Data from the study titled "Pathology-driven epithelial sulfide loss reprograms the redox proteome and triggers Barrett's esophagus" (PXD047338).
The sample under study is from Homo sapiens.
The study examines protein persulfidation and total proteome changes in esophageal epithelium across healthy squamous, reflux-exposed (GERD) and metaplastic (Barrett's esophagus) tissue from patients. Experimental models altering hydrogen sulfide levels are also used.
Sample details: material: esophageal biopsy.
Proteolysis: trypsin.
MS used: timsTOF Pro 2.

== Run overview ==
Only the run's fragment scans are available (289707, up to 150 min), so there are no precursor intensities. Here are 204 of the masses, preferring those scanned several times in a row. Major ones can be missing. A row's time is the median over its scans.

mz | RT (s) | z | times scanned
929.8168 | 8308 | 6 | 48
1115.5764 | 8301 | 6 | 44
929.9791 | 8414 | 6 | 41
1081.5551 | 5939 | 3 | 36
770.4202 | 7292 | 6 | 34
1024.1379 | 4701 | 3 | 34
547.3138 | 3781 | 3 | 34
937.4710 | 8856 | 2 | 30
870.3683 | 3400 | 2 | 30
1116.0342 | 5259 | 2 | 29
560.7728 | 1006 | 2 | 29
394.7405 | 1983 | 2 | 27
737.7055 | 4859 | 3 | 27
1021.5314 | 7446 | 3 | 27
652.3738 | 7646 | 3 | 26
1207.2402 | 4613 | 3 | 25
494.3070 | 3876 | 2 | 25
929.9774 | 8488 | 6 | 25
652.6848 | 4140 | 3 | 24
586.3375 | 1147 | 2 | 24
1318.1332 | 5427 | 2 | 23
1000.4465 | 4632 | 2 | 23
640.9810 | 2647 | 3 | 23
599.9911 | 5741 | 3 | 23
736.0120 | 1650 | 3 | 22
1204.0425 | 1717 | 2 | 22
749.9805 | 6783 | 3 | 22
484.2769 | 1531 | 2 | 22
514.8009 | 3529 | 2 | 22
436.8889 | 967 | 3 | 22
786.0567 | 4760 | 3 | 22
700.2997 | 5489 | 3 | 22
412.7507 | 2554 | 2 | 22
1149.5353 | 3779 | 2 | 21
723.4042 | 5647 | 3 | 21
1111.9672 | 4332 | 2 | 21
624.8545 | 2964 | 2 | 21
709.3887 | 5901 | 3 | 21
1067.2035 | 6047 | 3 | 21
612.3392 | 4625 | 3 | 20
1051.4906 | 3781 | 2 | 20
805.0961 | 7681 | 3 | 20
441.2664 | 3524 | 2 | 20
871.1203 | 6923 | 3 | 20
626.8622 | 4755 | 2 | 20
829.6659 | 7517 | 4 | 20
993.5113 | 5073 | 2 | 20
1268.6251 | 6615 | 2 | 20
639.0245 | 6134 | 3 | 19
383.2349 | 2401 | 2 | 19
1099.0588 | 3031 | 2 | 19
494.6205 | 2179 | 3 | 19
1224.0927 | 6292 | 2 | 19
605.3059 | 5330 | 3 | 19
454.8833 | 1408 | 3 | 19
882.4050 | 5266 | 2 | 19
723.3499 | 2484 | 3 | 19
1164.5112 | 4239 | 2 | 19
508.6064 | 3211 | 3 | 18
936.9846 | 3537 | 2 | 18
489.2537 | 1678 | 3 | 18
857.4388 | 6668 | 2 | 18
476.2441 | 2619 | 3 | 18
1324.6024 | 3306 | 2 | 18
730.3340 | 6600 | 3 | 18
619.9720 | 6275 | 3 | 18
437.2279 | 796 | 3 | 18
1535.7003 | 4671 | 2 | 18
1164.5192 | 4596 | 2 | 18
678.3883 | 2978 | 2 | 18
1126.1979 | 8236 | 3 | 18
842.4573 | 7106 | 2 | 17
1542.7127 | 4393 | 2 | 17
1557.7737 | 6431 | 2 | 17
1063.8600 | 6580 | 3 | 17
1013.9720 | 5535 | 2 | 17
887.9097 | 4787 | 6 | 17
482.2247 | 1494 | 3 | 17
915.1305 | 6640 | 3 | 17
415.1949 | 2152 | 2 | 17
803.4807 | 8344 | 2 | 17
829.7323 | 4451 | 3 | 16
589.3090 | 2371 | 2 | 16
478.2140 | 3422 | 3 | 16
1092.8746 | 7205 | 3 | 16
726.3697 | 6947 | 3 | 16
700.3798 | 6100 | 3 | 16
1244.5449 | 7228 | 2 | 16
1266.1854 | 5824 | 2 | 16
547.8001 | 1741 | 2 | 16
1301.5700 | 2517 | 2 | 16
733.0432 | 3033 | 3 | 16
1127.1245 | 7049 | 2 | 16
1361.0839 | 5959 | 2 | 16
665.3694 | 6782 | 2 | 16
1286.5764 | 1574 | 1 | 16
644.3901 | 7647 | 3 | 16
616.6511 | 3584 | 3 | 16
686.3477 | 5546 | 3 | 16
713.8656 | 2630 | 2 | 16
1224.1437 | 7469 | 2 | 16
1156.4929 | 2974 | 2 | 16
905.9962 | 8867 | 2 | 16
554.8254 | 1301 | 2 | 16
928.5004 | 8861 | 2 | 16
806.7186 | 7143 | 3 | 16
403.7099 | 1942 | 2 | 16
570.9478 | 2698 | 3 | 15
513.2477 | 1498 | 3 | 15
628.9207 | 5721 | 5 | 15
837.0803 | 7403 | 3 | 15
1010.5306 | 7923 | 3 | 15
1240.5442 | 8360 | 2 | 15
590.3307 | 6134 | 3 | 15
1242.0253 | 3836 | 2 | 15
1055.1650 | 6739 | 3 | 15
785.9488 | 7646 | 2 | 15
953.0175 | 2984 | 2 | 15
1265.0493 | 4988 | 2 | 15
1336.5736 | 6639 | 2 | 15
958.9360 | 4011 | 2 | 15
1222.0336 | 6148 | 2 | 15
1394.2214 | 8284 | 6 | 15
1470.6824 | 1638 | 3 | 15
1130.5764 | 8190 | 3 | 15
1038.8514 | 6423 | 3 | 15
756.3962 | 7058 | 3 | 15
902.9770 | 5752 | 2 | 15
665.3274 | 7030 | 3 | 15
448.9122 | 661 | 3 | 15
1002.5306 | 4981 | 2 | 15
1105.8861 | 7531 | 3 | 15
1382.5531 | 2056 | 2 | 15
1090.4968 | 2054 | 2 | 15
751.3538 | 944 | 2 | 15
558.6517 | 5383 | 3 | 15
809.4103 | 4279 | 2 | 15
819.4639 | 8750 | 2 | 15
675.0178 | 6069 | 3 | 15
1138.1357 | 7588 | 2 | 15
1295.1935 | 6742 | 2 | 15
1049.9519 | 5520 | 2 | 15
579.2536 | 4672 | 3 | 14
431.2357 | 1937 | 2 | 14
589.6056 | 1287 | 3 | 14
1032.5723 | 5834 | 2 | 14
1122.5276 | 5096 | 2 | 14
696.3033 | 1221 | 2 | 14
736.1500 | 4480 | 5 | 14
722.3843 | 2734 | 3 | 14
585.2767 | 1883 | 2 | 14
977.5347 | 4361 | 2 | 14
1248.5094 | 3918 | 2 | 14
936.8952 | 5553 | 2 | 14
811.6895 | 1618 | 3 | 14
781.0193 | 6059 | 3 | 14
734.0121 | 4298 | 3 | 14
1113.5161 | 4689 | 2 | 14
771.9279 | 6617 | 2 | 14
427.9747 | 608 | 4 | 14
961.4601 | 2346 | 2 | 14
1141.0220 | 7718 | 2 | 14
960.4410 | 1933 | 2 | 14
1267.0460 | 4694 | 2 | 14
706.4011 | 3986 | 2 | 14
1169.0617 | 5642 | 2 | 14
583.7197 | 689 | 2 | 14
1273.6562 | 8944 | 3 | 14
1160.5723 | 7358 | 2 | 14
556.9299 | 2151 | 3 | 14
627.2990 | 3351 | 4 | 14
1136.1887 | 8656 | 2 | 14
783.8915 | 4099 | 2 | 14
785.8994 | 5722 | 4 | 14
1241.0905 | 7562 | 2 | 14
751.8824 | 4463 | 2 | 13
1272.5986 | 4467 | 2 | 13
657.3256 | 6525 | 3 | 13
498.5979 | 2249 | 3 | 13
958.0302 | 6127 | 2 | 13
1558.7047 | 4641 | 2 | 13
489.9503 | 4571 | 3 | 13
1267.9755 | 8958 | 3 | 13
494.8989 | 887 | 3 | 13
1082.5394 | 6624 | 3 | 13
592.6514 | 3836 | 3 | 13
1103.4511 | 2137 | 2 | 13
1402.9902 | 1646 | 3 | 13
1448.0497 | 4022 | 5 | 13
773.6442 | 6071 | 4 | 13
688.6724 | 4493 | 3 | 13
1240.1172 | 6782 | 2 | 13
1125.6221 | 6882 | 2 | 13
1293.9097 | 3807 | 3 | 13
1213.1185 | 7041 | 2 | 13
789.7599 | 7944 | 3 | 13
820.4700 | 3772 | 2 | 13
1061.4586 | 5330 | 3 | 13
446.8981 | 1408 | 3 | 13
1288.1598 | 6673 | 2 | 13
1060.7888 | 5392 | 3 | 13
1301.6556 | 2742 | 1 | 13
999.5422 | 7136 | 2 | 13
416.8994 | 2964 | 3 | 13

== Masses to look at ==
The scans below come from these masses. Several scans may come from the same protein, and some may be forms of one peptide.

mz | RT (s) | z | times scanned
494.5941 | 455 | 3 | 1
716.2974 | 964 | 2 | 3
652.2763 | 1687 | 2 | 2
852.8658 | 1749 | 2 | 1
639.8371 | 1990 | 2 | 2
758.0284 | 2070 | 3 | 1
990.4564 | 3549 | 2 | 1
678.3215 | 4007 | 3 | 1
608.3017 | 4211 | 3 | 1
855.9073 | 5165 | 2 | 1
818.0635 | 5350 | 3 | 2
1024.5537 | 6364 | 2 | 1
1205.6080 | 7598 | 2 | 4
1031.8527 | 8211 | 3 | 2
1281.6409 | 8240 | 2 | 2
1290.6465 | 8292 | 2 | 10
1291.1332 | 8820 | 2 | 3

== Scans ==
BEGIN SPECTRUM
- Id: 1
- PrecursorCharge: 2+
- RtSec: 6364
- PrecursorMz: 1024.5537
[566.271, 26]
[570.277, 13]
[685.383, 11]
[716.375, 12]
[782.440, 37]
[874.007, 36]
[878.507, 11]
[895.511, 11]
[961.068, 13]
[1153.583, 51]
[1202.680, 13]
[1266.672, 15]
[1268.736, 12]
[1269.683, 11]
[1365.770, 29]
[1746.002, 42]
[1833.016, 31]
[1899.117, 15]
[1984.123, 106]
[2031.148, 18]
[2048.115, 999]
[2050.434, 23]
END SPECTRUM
Labelled peaks: 566.271 is y4; 1153.583 is y10; 1266.672 is y11 +L; 1365.770 is y12 +V; 1746.002 is y16; 1833.016 is y17 +S; 570.277 is b7; 782.440 is b9 +LV; 895.511 is b10 +L; 1202.680 is y11-CH4SO; 2048.115 is prec
Ranked matches:
1. GASSPGILVLTTGLSKPFM[+15.9949]R (fairly confident, 90%)
Source protein: Rho guanine nucleotide exchange factor 7 (ARHGEF7, Q14155)

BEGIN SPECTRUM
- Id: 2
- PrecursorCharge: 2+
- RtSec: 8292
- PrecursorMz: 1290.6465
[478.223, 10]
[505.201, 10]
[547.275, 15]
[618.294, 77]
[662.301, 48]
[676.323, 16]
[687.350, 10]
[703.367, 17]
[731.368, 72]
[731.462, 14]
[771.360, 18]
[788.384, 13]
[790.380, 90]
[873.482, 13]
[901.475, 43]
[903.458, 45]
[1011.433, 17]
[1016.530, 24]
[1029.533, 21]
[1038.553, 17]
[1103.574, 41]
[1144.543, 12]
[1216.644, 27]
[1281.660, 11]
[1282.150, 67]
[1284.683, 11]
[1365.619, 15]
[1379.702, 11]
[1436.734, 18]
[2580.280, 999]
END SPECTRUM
Labelled peaks: 547.275 is y5; 662.301 is y6 +D; 790.380 is y7 +Q; 903.458 is y8 +L; 1016.530 is y9 +L; 1103.574 is y10 +S; 1216.644 is y11 +L; 1379.702 is y12 +Y; 1436.734 is y13 +G; 1038.553 is y19(2+); 505.201 is b4; 618.294 is b5 +L; 731.368 is b6 +I; 788.384 is b7 +G; 901.475 is b8 +I; 1029.533 is b9 +Q; 1144.543 is b10 +D; 771.360 is b7-NH3; 873.482 is a8; 1281.660 is prec-H2O(2+); 1282.150 is prec-NH3(2+); 2580.280 is prec
Ranked matches:
1. NDFQLIGIQDGYLSLLQDSGEVR (confident, 99%)
Source protein: Eukaryotic translation initiation factor 5A-1 (EIF5A, P63241)

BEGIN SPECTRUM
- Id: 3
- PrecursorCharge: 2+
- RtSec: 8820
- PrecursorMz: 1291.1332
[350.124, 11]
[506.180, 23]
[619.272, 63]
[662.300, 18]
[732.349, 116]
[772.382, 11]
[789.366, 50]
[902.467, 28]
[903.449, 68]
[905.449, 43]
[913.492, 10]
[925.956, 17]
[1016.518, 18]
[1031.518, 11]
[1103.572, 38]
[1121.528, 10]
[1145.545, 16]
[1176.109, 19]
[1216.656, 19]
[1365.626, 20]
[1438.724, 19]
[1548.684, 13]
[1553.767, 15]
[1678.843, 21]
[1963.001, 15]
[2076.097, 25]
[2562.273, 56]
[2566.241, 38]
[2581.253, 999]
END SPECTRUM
Compared with scan 2, the neutral mass is about 0.97 Da heavier. Recurring here: scan 2's y6, y8, y9, y10 and y11. Moved by the same mass: that scan's b4 to 506.180, b5 to 619.272, b6 to 732.349, b7 to 789.366, b8 to 902.467.
Labelled peaks: 662.300 is y6; 903.449 is y8 +LQ; 1016.518 is y9 +L; 1103.572 is y10 +S; 1216.656 is y11 +L; 1963.001 is y18; 2076.097 is y19 +L; 1176.109 is y21(2+) +FQ; 506.180 is b4; 619.272 is b5 +L; 732.349 is b6 +I; 789.366 is b7 +G; 902.467 is b8 +I; 1145.545 is b10 +QD; 1365.626 is b12 +GY; 1678.843 is b15 +LSL; 2581.253 is prec
Ranked matches:
1. N[+0.9840]DFQLIGIQDGYLSLLQDSGEVR (fairly confident, 95%)
Source protein: Eukaryotic translation initiation factor 5A-1 (EIF5A, P63241)

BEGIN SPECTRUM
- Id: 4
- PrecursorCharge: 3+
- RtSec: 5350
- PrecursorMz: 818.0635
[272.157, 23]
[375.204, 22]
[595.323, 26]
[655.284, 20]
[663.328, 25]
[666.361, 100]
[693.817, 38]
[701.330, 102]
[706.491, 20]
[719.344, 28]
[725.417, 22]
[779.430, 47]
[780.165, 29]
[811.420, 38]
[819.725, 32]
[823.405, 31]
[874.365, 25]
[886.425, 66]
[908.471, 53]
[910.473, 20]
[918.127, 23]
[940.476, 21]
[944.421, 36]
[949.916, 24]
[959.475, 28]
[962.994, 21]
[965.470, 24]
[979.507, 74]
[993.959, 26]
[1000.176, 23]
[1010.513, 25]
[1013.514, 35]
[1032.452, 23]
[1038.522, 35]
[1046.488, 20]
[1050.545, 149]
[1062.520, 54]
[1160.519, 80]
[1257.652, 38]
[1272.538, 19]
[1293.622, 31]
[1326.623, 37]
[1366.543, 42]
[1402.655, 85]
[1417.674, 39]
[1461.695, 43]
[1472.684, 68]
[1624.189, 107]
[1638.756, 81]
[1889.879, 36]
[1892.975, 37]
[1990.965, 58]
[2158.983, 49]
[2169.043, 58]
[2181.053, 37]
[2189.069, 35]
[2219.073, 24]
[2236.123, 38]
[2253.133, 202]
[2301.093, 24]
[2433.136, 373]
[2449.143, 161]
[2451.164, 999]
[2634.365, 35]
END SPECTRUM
Labelled peaks: no ion series assigned
Ranked matches: no reliable match
Seems to contain ions of: QAADQM[+15.9949]KNQEQLAAELAEFTAK, 3+, precursor 817.73. Ions: 779.430 is y7; 908.471 is y8; 979.507 is y9; 1050.545 is y10; 1472.684 is b13; 2181.053 is y19

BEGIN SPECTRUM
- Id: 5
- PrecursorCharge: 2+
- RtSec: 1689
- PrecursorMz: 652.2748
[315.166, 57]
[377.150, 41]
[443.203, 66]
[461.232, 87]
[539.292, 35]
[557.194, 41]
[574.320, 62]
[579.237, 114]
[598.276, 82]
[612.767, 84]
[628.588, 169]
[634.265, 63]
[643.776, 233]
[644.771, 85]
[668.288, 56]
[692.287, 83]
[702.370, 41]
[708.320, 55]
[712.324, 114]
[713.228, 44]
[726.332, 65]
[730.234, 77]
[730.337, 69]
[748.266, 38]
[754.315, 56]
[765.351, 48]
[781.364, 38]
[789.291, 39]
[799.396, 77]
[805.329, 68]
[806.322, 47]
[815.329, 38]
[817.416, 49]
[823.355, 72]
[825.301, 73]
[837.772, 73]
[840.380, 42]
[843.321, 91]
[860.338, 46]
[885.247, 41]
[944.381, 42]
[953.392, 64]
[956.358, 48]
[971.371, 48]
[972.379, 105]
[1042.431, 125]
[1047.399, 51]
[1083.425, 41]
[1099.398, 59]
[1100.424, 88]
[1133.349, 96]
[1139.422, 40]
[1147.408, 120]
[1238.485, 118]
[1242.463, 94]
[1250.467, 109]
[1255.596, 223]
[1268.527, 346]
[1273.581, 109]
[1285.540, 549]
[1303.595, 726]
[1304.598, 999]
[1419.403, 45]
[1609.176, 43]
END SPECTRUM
Labelled peaks: 461.232 is y4; 574.320 is y5 +L; 702.370 is y6 +Q; 1042.431 is y9 +SD[+23.9581]N; 730.234 is b6; 843.321 is b7 +L; 971.371 is b8 +Q; 1100.424 is b9 +E; 315.166 is y3-H2O; 799.396 is y7-NH3; 825.301 is b7-H2O; 1139.422 is b10-H2O; 643.776 is prec-NH3(2+)
Ranked matches:
1. NFSDNQLQEGK, carrying an aluminium ion in place of three protons (+23.958 Da) at an undetermined site (fairly confident, 90%)
Source protein: Transgelin-2 (TAGLN2, P37802)

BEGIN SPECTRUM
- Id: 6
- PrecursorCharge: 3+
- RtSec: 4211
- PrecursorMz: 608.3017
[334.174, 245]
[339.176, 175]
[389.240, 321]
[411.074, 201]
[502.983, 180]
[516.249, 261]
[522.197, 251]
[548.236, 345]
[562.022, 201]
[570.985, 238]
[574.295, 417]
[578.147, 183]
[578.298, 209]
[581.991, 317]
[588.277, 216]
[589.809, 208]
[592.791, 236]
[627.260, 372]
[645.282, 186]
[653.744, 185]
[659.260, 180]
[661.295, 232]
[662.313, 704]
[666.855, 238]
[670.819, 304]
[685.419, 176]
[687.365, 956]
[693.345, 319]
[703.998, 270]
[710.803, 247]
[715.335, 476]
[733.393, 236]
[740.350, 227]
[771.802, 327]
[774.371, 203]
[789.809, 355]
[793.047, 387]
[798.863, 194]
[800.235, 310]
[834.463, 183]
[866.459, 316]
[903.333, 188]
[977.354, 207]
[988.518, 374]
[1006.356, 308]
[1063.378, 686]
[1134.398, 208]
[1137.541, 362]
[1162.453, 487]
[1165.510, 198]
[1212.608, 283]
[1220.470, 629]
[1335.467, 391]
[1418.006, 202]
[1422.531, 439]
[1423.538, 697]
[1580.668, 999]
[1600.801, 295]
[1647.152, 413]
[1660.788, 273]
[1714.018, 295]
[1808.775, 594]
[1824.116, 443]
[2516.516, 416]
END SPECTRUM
Labelled peaks: 574.295 is y5; 687.365 is y6 +L; 834.463 is y7 +F; 661.295 is b5; 774.371 is b6 +I
Ranked matches:
1. KQM[+15.9949]EQISQFLQAAER (tentative, 55%)
2. other (tentative, 45%)
Source protein: Transgelin-2 (TAGLN2, P37802), if the peptide is right

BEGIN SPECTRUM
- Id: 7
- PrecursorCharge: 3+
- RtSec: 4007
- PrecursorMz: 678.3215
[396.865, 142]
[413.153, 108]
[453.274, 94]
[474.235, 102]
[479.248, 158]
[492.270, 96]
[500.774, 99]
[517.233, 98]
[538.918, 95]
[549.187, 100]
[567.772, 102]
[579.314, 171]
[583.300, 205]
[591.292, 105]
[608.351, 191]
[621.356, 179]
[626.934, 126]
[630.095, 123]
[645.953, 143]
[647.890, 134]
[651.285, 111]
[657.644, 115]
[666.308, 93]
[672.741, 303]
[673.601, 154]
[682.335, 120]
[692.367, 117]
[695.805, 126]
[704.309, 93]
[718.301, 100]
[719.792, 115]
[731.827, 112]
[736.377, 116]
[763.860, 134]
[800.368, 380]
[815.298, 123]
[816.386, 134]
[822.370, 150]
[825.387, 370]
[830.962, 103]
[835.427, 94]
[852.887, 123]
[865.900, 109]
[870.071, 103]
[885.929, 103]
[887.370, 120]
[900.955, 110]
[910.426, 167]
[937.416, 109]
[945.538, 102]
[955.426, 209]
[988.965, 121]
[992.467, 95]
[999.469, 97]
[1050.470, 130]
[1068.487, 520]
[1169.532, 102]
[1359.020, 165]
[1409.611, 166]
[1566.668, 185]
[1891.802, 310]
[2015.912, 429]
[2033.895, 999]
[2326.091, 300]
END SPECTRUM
Labelled peaks: 825.387 is y7; 1068.487 is y9 +NE; 1169.532 is y10 +T; 736.377 is b6; 692.367 is y6-H2O; 937.416 is y8-NH3; 1050.470 is y9-H2O; 704.309 is y12-H2O(2+); 591.292 is b5-NH3; 474.235 is b8-H2O(2+); 718.301 is b12-NH3(2+)
Ranked matches:
1. AKFNFQQTNEDELSFSK (fairly confident, 90%)
Source protein: Rho guanine nucleotide exchange factor 7 (ARHGEF7, Q14155)

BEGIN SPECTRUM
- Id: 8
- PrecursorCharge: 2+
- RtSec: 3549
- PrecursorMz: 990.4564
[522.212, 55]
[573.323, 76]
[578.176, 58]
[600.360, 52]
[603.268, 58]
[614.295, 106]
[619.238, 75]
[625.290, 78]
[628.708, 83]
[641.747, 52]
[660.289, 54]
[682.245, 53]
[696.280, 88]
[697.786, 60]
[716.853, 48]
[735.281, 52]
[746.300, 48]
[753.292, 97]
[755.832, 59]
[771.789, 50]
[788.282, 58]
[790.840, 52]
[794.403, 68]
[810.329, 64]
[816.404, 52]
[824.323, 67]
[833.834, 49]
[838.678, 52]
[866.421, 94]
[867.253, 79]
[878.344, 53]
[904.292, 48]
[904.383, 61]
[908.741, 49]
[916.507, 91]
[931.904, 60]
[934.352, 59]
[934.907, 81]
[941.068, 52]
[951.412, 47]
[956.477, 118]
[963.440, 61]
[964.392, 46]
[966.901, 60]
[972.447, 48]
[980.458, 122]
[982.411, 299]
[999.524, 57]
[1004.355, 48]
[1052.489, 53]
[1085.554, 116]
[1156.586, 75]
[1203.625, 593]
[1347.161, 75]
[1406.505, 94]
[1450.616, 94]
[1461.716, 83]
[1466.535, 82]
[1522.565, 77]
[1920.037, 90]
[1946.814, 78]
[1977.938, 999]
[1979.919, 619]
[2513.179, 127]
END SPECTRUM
Labelled peaks: 1085.554 is y10; 1156.586 is y11 +A; 1461.716 is y14 +YAA; 682.245 is b6; 753.292 is b7 +A; 824.323 is b8 +A; 982.411 is b10 +AS; 735.281 is b7-H2O; 878.344 is b9-NH3; 964.392 is b10-H2O
Ranked matches:
1. DM[+15.9949]GAQYAAASPAWAAAQQR (fairly confident, 90%)
Source protein: AT-rich interactive domain-containing protein 1B (ARID1B, Q8NFD5)

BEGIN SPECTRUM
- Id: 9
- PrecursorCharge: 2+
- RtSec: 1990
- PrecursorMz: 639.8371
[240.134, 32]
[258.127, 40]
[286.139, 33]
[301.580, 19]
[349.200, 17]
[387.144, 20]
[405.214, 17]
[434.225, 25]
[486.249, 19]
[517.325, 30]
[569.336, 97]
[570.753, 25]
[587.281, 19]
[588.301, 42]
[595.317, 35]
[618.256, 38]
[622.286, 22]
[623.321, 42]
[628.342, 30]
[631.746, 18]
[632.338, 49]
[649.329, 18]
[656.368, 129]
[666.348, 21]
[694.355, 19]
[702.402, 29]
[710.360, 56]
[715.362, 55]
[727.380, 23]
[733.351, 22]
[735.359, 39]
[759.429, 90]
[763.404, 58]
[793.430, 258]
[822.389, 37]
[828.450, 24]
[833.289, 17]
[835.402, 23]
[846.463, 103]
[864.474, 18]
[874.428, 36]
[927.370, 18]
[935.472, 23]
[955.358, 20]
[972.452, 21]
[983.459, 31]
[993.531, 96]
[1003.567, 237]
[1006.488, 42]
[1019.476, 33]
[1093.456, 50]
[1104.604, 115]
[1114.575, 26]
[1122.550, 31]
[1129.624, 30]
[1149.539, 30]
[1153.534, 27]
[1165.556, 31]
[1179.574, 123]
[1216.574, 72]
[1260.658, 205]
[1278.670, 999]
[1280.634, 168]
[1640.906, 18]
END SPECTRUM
Labelled peaks: 569.336 is y5; 656.368 is y6 +S; 793.430 is y7 +H; 1003.567 is y9 +PL; 1104.604 is y10 +T; 486.249 is b5; 623.321 is b6 +H; 710.360 is b7 +S; 595.317 is a6; 1278.670 is prec; 286.139 is int. STP
Ranked matches:
1. SSTPLHSPSPIR (fairly confident, 90%)
Source protein: BAG family molecular chaperone regulator 3 (BAG3, O95817)

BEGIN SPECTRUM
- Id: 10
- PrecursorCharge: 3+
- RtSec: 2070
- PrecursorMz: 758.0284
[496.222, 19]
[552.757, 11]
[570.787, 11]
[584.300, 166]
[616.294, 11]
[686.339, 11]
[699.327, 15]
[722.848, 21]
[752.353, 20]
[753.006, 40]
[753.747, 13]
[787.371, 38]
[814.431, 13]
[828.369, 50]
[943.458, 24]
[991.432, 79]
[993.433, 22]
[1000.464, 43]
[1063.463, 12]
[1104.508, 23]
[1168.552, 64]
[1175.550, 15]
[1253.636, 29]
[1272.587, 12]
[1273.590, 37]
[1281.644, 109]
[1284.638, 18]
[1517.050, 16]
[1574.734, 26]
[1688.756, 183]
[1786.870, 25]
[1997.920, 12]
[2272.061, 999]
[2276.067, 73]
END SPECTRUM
Labelled peaks: 584.300 is y5; 699.327 is y6 +D; 828.369 is y7 +E; 991.432 is y8 +Y; 496.222 is y8(2+); 1104.508 is y9 +L; 552.757 is y9(2+); 1175.550 is y10 +A; 1272.587 is y11 +P; 686.339 is b6; 943.458 is b9 +AGE; 1000.464 is b10 +G; 1168.552 is b12 +PA; 1281.644 is b13 +L; 722.848 is b14(2+) +Y; 787.371 is b15(2+) +E; 1688.756 is b16 +D; 1997.920 is b19 +PPD; 1063.463 is b20(2+) +Q; 1253.636 is a13; 752.353 is prec-NH3(3+); 2272.061 is prec
Ranked matches:
1. KNDKEAAGEGPALYEDPPDQK (confident, 99%)
Source protein: DNA repair nuclease/redox regulator APEX1 (APEX1, P27695)

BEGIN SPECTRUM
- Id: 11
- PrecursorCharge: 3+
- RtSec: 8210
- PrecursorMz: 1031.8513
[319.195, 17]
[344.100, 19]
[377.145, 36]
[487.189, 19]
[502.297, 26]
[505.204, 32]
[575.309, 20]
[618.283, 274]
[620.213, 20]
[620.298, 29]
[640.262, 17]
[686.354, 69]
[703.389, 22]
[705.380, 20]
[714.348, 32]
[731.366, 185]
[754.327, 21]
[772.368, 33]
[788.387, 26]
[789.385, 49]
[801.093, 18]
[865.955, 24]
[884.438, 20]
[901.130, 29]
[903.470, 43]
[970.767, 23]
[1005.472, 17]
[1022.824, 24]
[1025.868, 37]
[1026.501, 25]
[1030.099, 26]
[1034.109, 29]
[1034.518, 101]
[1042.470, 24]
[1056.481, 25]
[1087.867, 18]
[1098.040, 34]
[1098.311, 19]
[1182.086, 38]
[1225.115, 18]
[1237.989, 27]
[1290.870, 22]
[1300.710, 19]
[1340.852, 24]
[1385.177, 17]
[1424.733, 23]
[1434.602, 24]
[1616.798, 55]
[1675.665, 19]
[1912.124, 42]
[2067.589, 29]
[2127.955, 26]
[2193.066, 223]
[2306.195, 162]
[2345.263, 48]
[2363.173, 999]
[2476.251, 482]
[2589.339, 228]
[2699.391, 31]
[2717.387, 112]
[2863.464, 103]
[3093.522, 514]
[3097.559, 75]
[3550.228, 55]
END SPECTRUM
Relative to scan 2, the neutral mass is about 513.25 Da heavier. Shared peaks include that scan's b4, b5, b6 and b7. Shifted by that mass: that scan's y10 to 1616.798 (y14 here).
Labelled peaks: 1616.798 is y14; 2193.066 is y19; 2363.173 is y21 +GI; 1182.086 is y21(2+); 2476.251 is y22 +I; 2589.339 is y23 +L; 2717.387 is y24 +Q; 377.145 is b3 +NDF; 505.204 is b4 +Q; 618.283 is b5 +L; 731.366 is b6 +I; 788.387 is b7 +G; 2699.391 is y24-H2O; 487.189 is b4-H2O; 714.348 is b6-NH3; 884.438 is b8-NH3; 3093.522 is prec; 502.297 is int. FQLI
Ranked matches:
1. NDFQLIGIQDGYLSLLQDSGEVREDLR (fairly confident, 90%)
Source protein: Eukaryotic translation initiation factor 5A-1 (EIF5A, P63241)

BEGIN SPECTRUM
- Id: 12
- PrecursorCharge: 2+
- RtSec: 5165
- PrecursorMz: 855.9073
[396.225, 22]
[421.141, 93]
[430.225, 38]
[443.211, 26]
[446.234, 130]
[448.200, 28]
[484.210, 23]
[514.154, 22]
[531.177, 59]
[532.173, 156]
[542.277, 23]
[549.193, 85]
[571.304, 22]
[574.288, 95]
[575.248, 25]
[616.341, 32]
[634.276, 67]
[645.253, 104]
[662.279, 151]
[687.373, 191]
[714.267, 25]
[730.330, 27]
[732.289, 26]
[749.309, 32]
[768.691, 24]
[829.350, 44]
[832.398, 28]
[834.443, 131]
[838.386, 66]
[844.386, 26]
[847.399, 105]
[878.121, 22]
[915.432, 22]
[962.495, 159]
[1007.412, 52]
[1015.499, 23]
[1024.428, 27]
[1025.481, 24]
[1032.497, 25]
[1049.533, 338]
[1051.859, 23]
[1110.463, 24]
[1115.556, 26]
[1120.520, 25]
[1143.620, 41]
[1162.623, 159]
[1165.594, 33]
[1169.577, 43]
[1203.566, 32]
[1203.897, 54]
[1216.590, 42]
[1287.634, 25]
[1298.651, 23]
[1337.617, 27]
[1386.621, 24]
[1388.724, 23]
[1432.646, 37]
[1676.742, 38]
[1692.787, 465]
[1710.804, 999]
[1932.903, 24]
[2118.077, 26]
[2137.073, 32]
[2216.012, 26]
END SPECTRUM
Labelled peaks: 446.234 is y4; 574.288 is y5 +Q; 687.373 is y6 +L; 834.443 is y7 +F; 962.495 is y8 +Q; 1049.533 is y9 +S; 1162.623 is y10 +I; 421.141 is b3 +QM[+31.9898]E; 549.193 is b4 +Q; 662.279 is b5 +I; 749.309 is b6 +S; 1024.428 is b8 +QF; 1032.497 is y9-NH3; 531.177 is b4-H2O; 532.173 is b4-NH3; 645.253 is b5-NH3; 732.289 is b6-NH3; 1007.412 is b8-NH3; 847.399 is prec-NH3(2+); 1710.804 is prec
Ranked matches:
1. QM[+31.9898]EQISQFLQAAER (fairly confident, 85%)
2. other (doubtful, 15%)
Source protein: Transgelin-2 (TAGLN2, P37802)

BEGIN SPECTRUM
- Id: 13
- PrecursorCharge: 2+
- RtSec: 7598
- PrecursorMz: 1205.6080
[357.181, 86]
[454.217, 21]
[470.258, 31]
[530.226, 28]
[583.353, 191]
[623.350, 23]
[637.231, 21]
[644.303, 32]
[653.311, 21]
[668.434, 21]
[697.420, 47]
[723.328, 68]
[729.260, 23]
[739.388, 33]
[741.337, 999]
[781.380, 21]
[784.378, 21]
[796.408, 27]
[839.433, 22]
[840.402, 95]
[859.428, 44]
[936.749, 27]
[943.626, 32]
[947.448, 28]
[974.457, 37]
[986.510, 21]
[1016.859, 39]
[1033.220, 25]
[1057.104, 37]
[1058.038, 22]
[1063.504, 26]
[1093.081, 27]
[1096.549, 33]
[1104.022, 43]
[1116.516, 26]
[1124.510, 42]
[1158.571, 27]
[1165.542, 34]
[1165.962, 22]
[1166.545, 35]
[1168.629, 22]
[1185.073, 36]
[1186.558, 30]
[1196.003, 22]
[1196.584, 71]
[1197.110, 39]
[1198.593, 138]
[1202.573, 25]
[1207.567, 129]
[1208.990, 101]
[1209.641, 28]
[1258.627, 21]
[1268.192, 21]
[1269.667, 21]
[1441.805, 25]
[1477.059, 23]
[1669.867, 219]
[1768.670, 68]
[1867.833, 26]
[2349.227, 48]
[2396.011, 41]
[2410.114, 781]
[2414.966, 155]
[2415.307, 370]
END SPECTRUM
Labelled peaks: 741.337 is y8; 840.402 is y9 +V; 357.181 is b3 +LDQ; 470.258 is b4 +I; 583.353 is b5 +L; 1096.549 is b10; 1209.641 is b11 +I; 1669.867 is b15; 723.328 is y8-H2O; 1196.584 is prec-H2O(2+); 1197.110 is prec-NH3(2+)
Ranked matches:
1. LDQILLN[+0.9840]GNNITM[+15.9949]LVPGGEGPEV (tentative, 50%)
2. LDQILLNGNN[+0.9840]ITM[+15.9949]LVPGGEGPEV (doubtful, 10%)
3. LDQILLNGN[+0.9840]NITM[+15.9949]LVPGGEGPEV (doubtful, 10%)
4. other (doubtful, 30%)
Source protein: U6 snRNA-associated Sm-like protein LSm5 (LSM5, Q9Y4Y9), if the peptide is right

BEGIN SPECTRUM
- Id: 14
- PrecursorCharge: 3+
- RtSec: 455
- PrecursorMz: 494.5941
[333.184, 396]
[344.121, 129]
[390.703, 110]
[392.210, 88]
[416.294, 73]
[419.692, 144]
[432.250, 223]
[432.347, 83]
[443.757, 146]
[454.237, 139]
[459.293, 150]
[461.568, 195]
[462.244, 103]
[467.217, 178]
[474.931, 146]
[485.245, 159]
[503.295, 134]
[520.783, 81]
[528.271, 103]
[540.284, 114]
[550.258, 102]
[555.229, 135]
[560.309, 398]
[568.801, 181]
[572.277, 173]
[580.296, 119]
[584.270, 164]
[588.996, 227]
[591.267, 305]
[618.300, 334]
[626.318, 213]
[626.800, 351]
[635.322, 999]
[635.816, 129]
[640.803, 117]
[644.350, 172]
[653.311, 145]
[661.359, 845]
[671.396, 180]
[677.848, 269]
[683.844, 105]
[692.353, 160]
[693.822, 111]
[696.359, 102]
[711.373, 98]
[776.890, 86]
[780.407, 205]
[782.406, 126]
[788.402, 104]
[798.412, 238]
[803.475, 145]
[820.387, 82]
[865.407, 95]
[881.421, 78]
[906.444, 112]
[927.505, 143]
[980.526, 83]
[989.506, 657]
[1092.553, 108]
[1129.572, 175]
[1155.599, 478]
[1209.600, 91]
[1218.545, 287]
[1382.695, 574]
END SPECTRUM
Labelled peaks: 333.184 is y3 +SAR; 432.250 is y4 +V; 503.295 is y5 +A; 560.309 is y6 +G; 661.359 is y7 +T; 798.412 is y8 +H; 520.783 is y10(2+) +NK; 635.322 is y12(2+) +DN; 1382.695 is y13 +I; 461.568 is y13(3+); 780.407 is y8-H2O; 390.703 is y8-H2O(2+); 568.801 is y11-H2O(2+); 626.318 is y12-H2O(2+); 626.800 is y12-NH3(2+)
Ranked matches:
1. VIDNNKHTGAVSAR (confident, 99%)
Source protein: Cold shock domain-containing protein E1 (CSDE1, O75534)

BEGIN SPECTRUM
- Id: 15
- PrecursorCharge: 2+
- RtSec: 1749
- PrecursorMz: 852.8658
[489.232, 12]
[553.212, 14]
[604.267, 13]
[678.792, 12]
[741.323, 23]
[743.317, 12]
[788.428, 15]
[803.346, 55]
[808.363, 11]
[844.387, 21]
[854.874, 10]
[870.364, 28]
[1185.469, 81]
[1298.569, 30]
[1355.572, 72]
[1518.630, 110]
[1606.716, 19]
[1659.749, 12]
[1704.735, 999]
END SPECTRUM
Labelled peaks: no ion series assigned
Ranked matches: not identified

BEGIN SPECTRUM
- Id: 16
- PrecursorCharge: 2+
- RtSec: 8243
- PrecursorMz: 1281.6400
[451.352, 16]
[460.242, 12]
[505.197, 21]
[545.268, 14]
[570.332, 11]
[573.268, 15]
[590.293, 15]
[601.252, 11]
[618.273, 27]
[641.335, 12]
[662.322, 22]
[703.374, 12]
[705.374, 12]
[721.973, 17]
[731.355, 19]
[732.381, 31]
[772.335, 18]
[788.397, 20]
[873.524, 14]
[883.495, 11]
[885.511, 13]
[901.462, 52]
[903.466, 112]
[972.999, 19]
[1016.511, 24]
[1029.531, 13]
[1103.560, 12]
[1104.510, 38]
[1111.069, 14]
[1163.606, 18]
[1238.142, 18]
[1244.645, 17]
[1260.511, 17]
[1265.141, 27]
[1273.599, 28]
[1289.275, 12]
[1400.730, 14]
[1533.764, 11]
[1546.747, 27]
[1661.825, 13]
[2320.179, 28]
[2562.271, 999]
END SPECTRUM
Labelled peaks: 662.322 is y6; 903.466 is y8 +LQ; 1103.560 is y10 +SL; 1533.764 is y14; 1661.825 is y15 +Q; 972.999 is y18(2+) +IGI; 505.197 is b4; 788.397 is b7 +LIG; 901.462 is b8 +I; 1029.531 is b9 +Q; 1546.747 is b14; 601.252 is b5-NH3; 2562.271 is prec
Ranked matches:
1. NDFQLIGIQD[-18.0106]GYLSLLQDSGEVR (doubtful, 30%)
2. other (leaning, 70%)
Source protein: Eukaryotic translation initiation factor 5A-1 (EIF5A, P63241), if the peptide is right

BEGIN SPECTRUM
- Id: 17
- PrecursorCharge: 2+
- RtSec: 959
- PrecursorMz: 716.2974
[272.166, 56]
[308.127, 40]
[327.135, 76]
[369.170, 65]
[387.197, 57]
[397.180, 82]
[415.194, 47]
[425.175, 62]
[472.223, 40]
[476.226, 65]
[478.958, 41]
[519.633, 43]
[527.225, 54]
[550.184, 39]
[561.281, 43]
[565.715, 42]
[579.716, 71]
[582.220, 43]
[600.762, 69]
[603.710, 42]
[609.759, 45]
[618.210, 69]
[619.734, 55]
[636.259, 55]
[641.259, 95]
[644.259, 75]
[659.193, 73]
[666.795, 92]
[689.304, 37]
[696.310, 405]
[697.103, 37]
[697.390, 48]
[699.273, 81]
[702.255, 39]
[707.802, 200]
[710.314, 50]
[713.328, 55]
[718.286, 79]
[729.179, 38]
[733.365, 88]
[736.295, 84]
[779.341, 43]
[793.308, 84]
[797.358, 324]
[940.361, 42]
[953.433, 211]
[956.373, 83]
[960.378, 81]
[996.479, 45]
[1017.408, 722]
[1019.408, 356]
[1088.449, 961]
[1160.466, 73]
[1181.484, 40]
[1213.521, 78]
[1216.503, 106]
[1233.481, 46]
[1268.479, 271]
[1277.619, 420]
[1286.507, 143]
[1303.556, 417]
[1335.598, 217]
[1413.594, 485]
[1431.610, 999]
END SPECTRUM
Labelled peaks: 476.226 is y4; 696.310 is y6 +GY; 797.358 is y7 +T; 960.378 is y8 +M[+31.9898]; 1017.408 is y9 +G; 1088.449 is y10 +A; 1216.503 is y11 +Q; 1303.556 is y12 +S; 415.194 is b5; 472.223 is b6 +G; 736.295 is b8 +M[+31.9898]T; 793.308 is b9 +G; 956.373 is b10 +Y; 779.341 is y7-H2O; 1286.507 is y12-NH3; 327.135 is b4-NH3; 397.180 is b5-H2O; 618.210 is b7-NH3; 718.286 is b8-H2O; 387.197 is a5; 707.802 is prec-NH3(2+)
Ranked matches:
1. GASQAGM[+31.9898]TGYGM[+15.9949]PR (fairly confident, 85%)
2. other (doubtful, 15%)
Source protein: Transgelin-2 (TAGLN2, P37802) (or a close relative)

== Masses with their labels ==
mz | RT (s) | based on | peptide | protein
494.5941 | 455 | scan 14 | VIDNNKHTGAVSAR | CSDE1
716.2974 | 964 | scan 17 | GASQAGM[+31.9898]TGYGM[+15.9949]PR | TAGLN2 (or a close relative)
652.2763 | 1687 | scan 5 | NFSDNQLQEGK, carrying an aluminium ion in place of three protons (+23.958 Da) at an undetermined site | TAGLN2
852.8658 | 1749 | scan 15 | unlabelled | -
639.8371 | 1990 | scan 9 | SSTPLHSPSPIR | BAG3
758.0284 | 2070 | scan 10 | KNDKEAAGEGPALYEDPPDQK | APEX1
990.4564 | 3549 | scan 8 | DM[+15.9949]GAQYAAASPAWAAAQQR | ARID1B
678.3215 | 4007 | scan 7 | AKFNFQQTNEDELSFSK | ARHGEF7
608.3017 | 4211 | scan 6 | KQM[+15.9949]EQISQFLQAAER (uncertain) | TAGLN2, if the peptide is right
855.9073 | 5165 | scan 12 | QM[+31.9898]EQISQFLQAAER | TAGLN2
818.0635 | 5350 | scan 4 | unlabelled | -
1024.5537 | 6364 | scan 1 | GASSPGILVLTTGLSKPFM[+15.9949]R | ARHGEF7
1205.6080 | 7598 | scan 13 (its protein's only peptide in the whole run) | LDQILLN[+0.9840]GNNITM[+15.9949]LVPGGEGPEV (uncertain) | LSM5, if the peptide is right (rests on one peptide)
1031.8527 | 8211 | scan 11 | NDFQLIGIQDGYLSLLQDSGEVREDLR | EIF5A
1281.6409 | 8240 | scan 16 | NDFQLIGIQD[-18.0106]GYLSLLQDSGEVR (only a guess) | EIF5A, if the peptide is right
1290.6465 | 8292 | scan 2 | NDFQLIGIQDGYLSLLQDSGEVR | EIF5A
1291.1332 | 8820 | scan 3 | N[+0.9840]DFQLIGIQDGYLSLLQDSGEVR | EIF5A

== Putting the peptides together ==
- Scans 1 and 7: 2 peptides of Rho guanine nucleotide exchange factor 7 (ARHGEF7, Q14155). These scans cover residues 191-207 and 390-409 of its 803 residues.
- Scans 2, 3 and 11: 2 peptides of Eukaryotic translation initiation factor 5A-1 (EIF5A, P63241). These scans cover residues 87-113 of its 154 residues. Scan 16 may belong here too.
- Scans 5, 12 and 17: 3 peptides of Transgelin-2 (TAGLN2, P37802). These scans cover residues 89-102, 161-171 and 183-196 of its 199 residues. 1 of the peptides could also come from a close relative. Scan 6 may belong here too.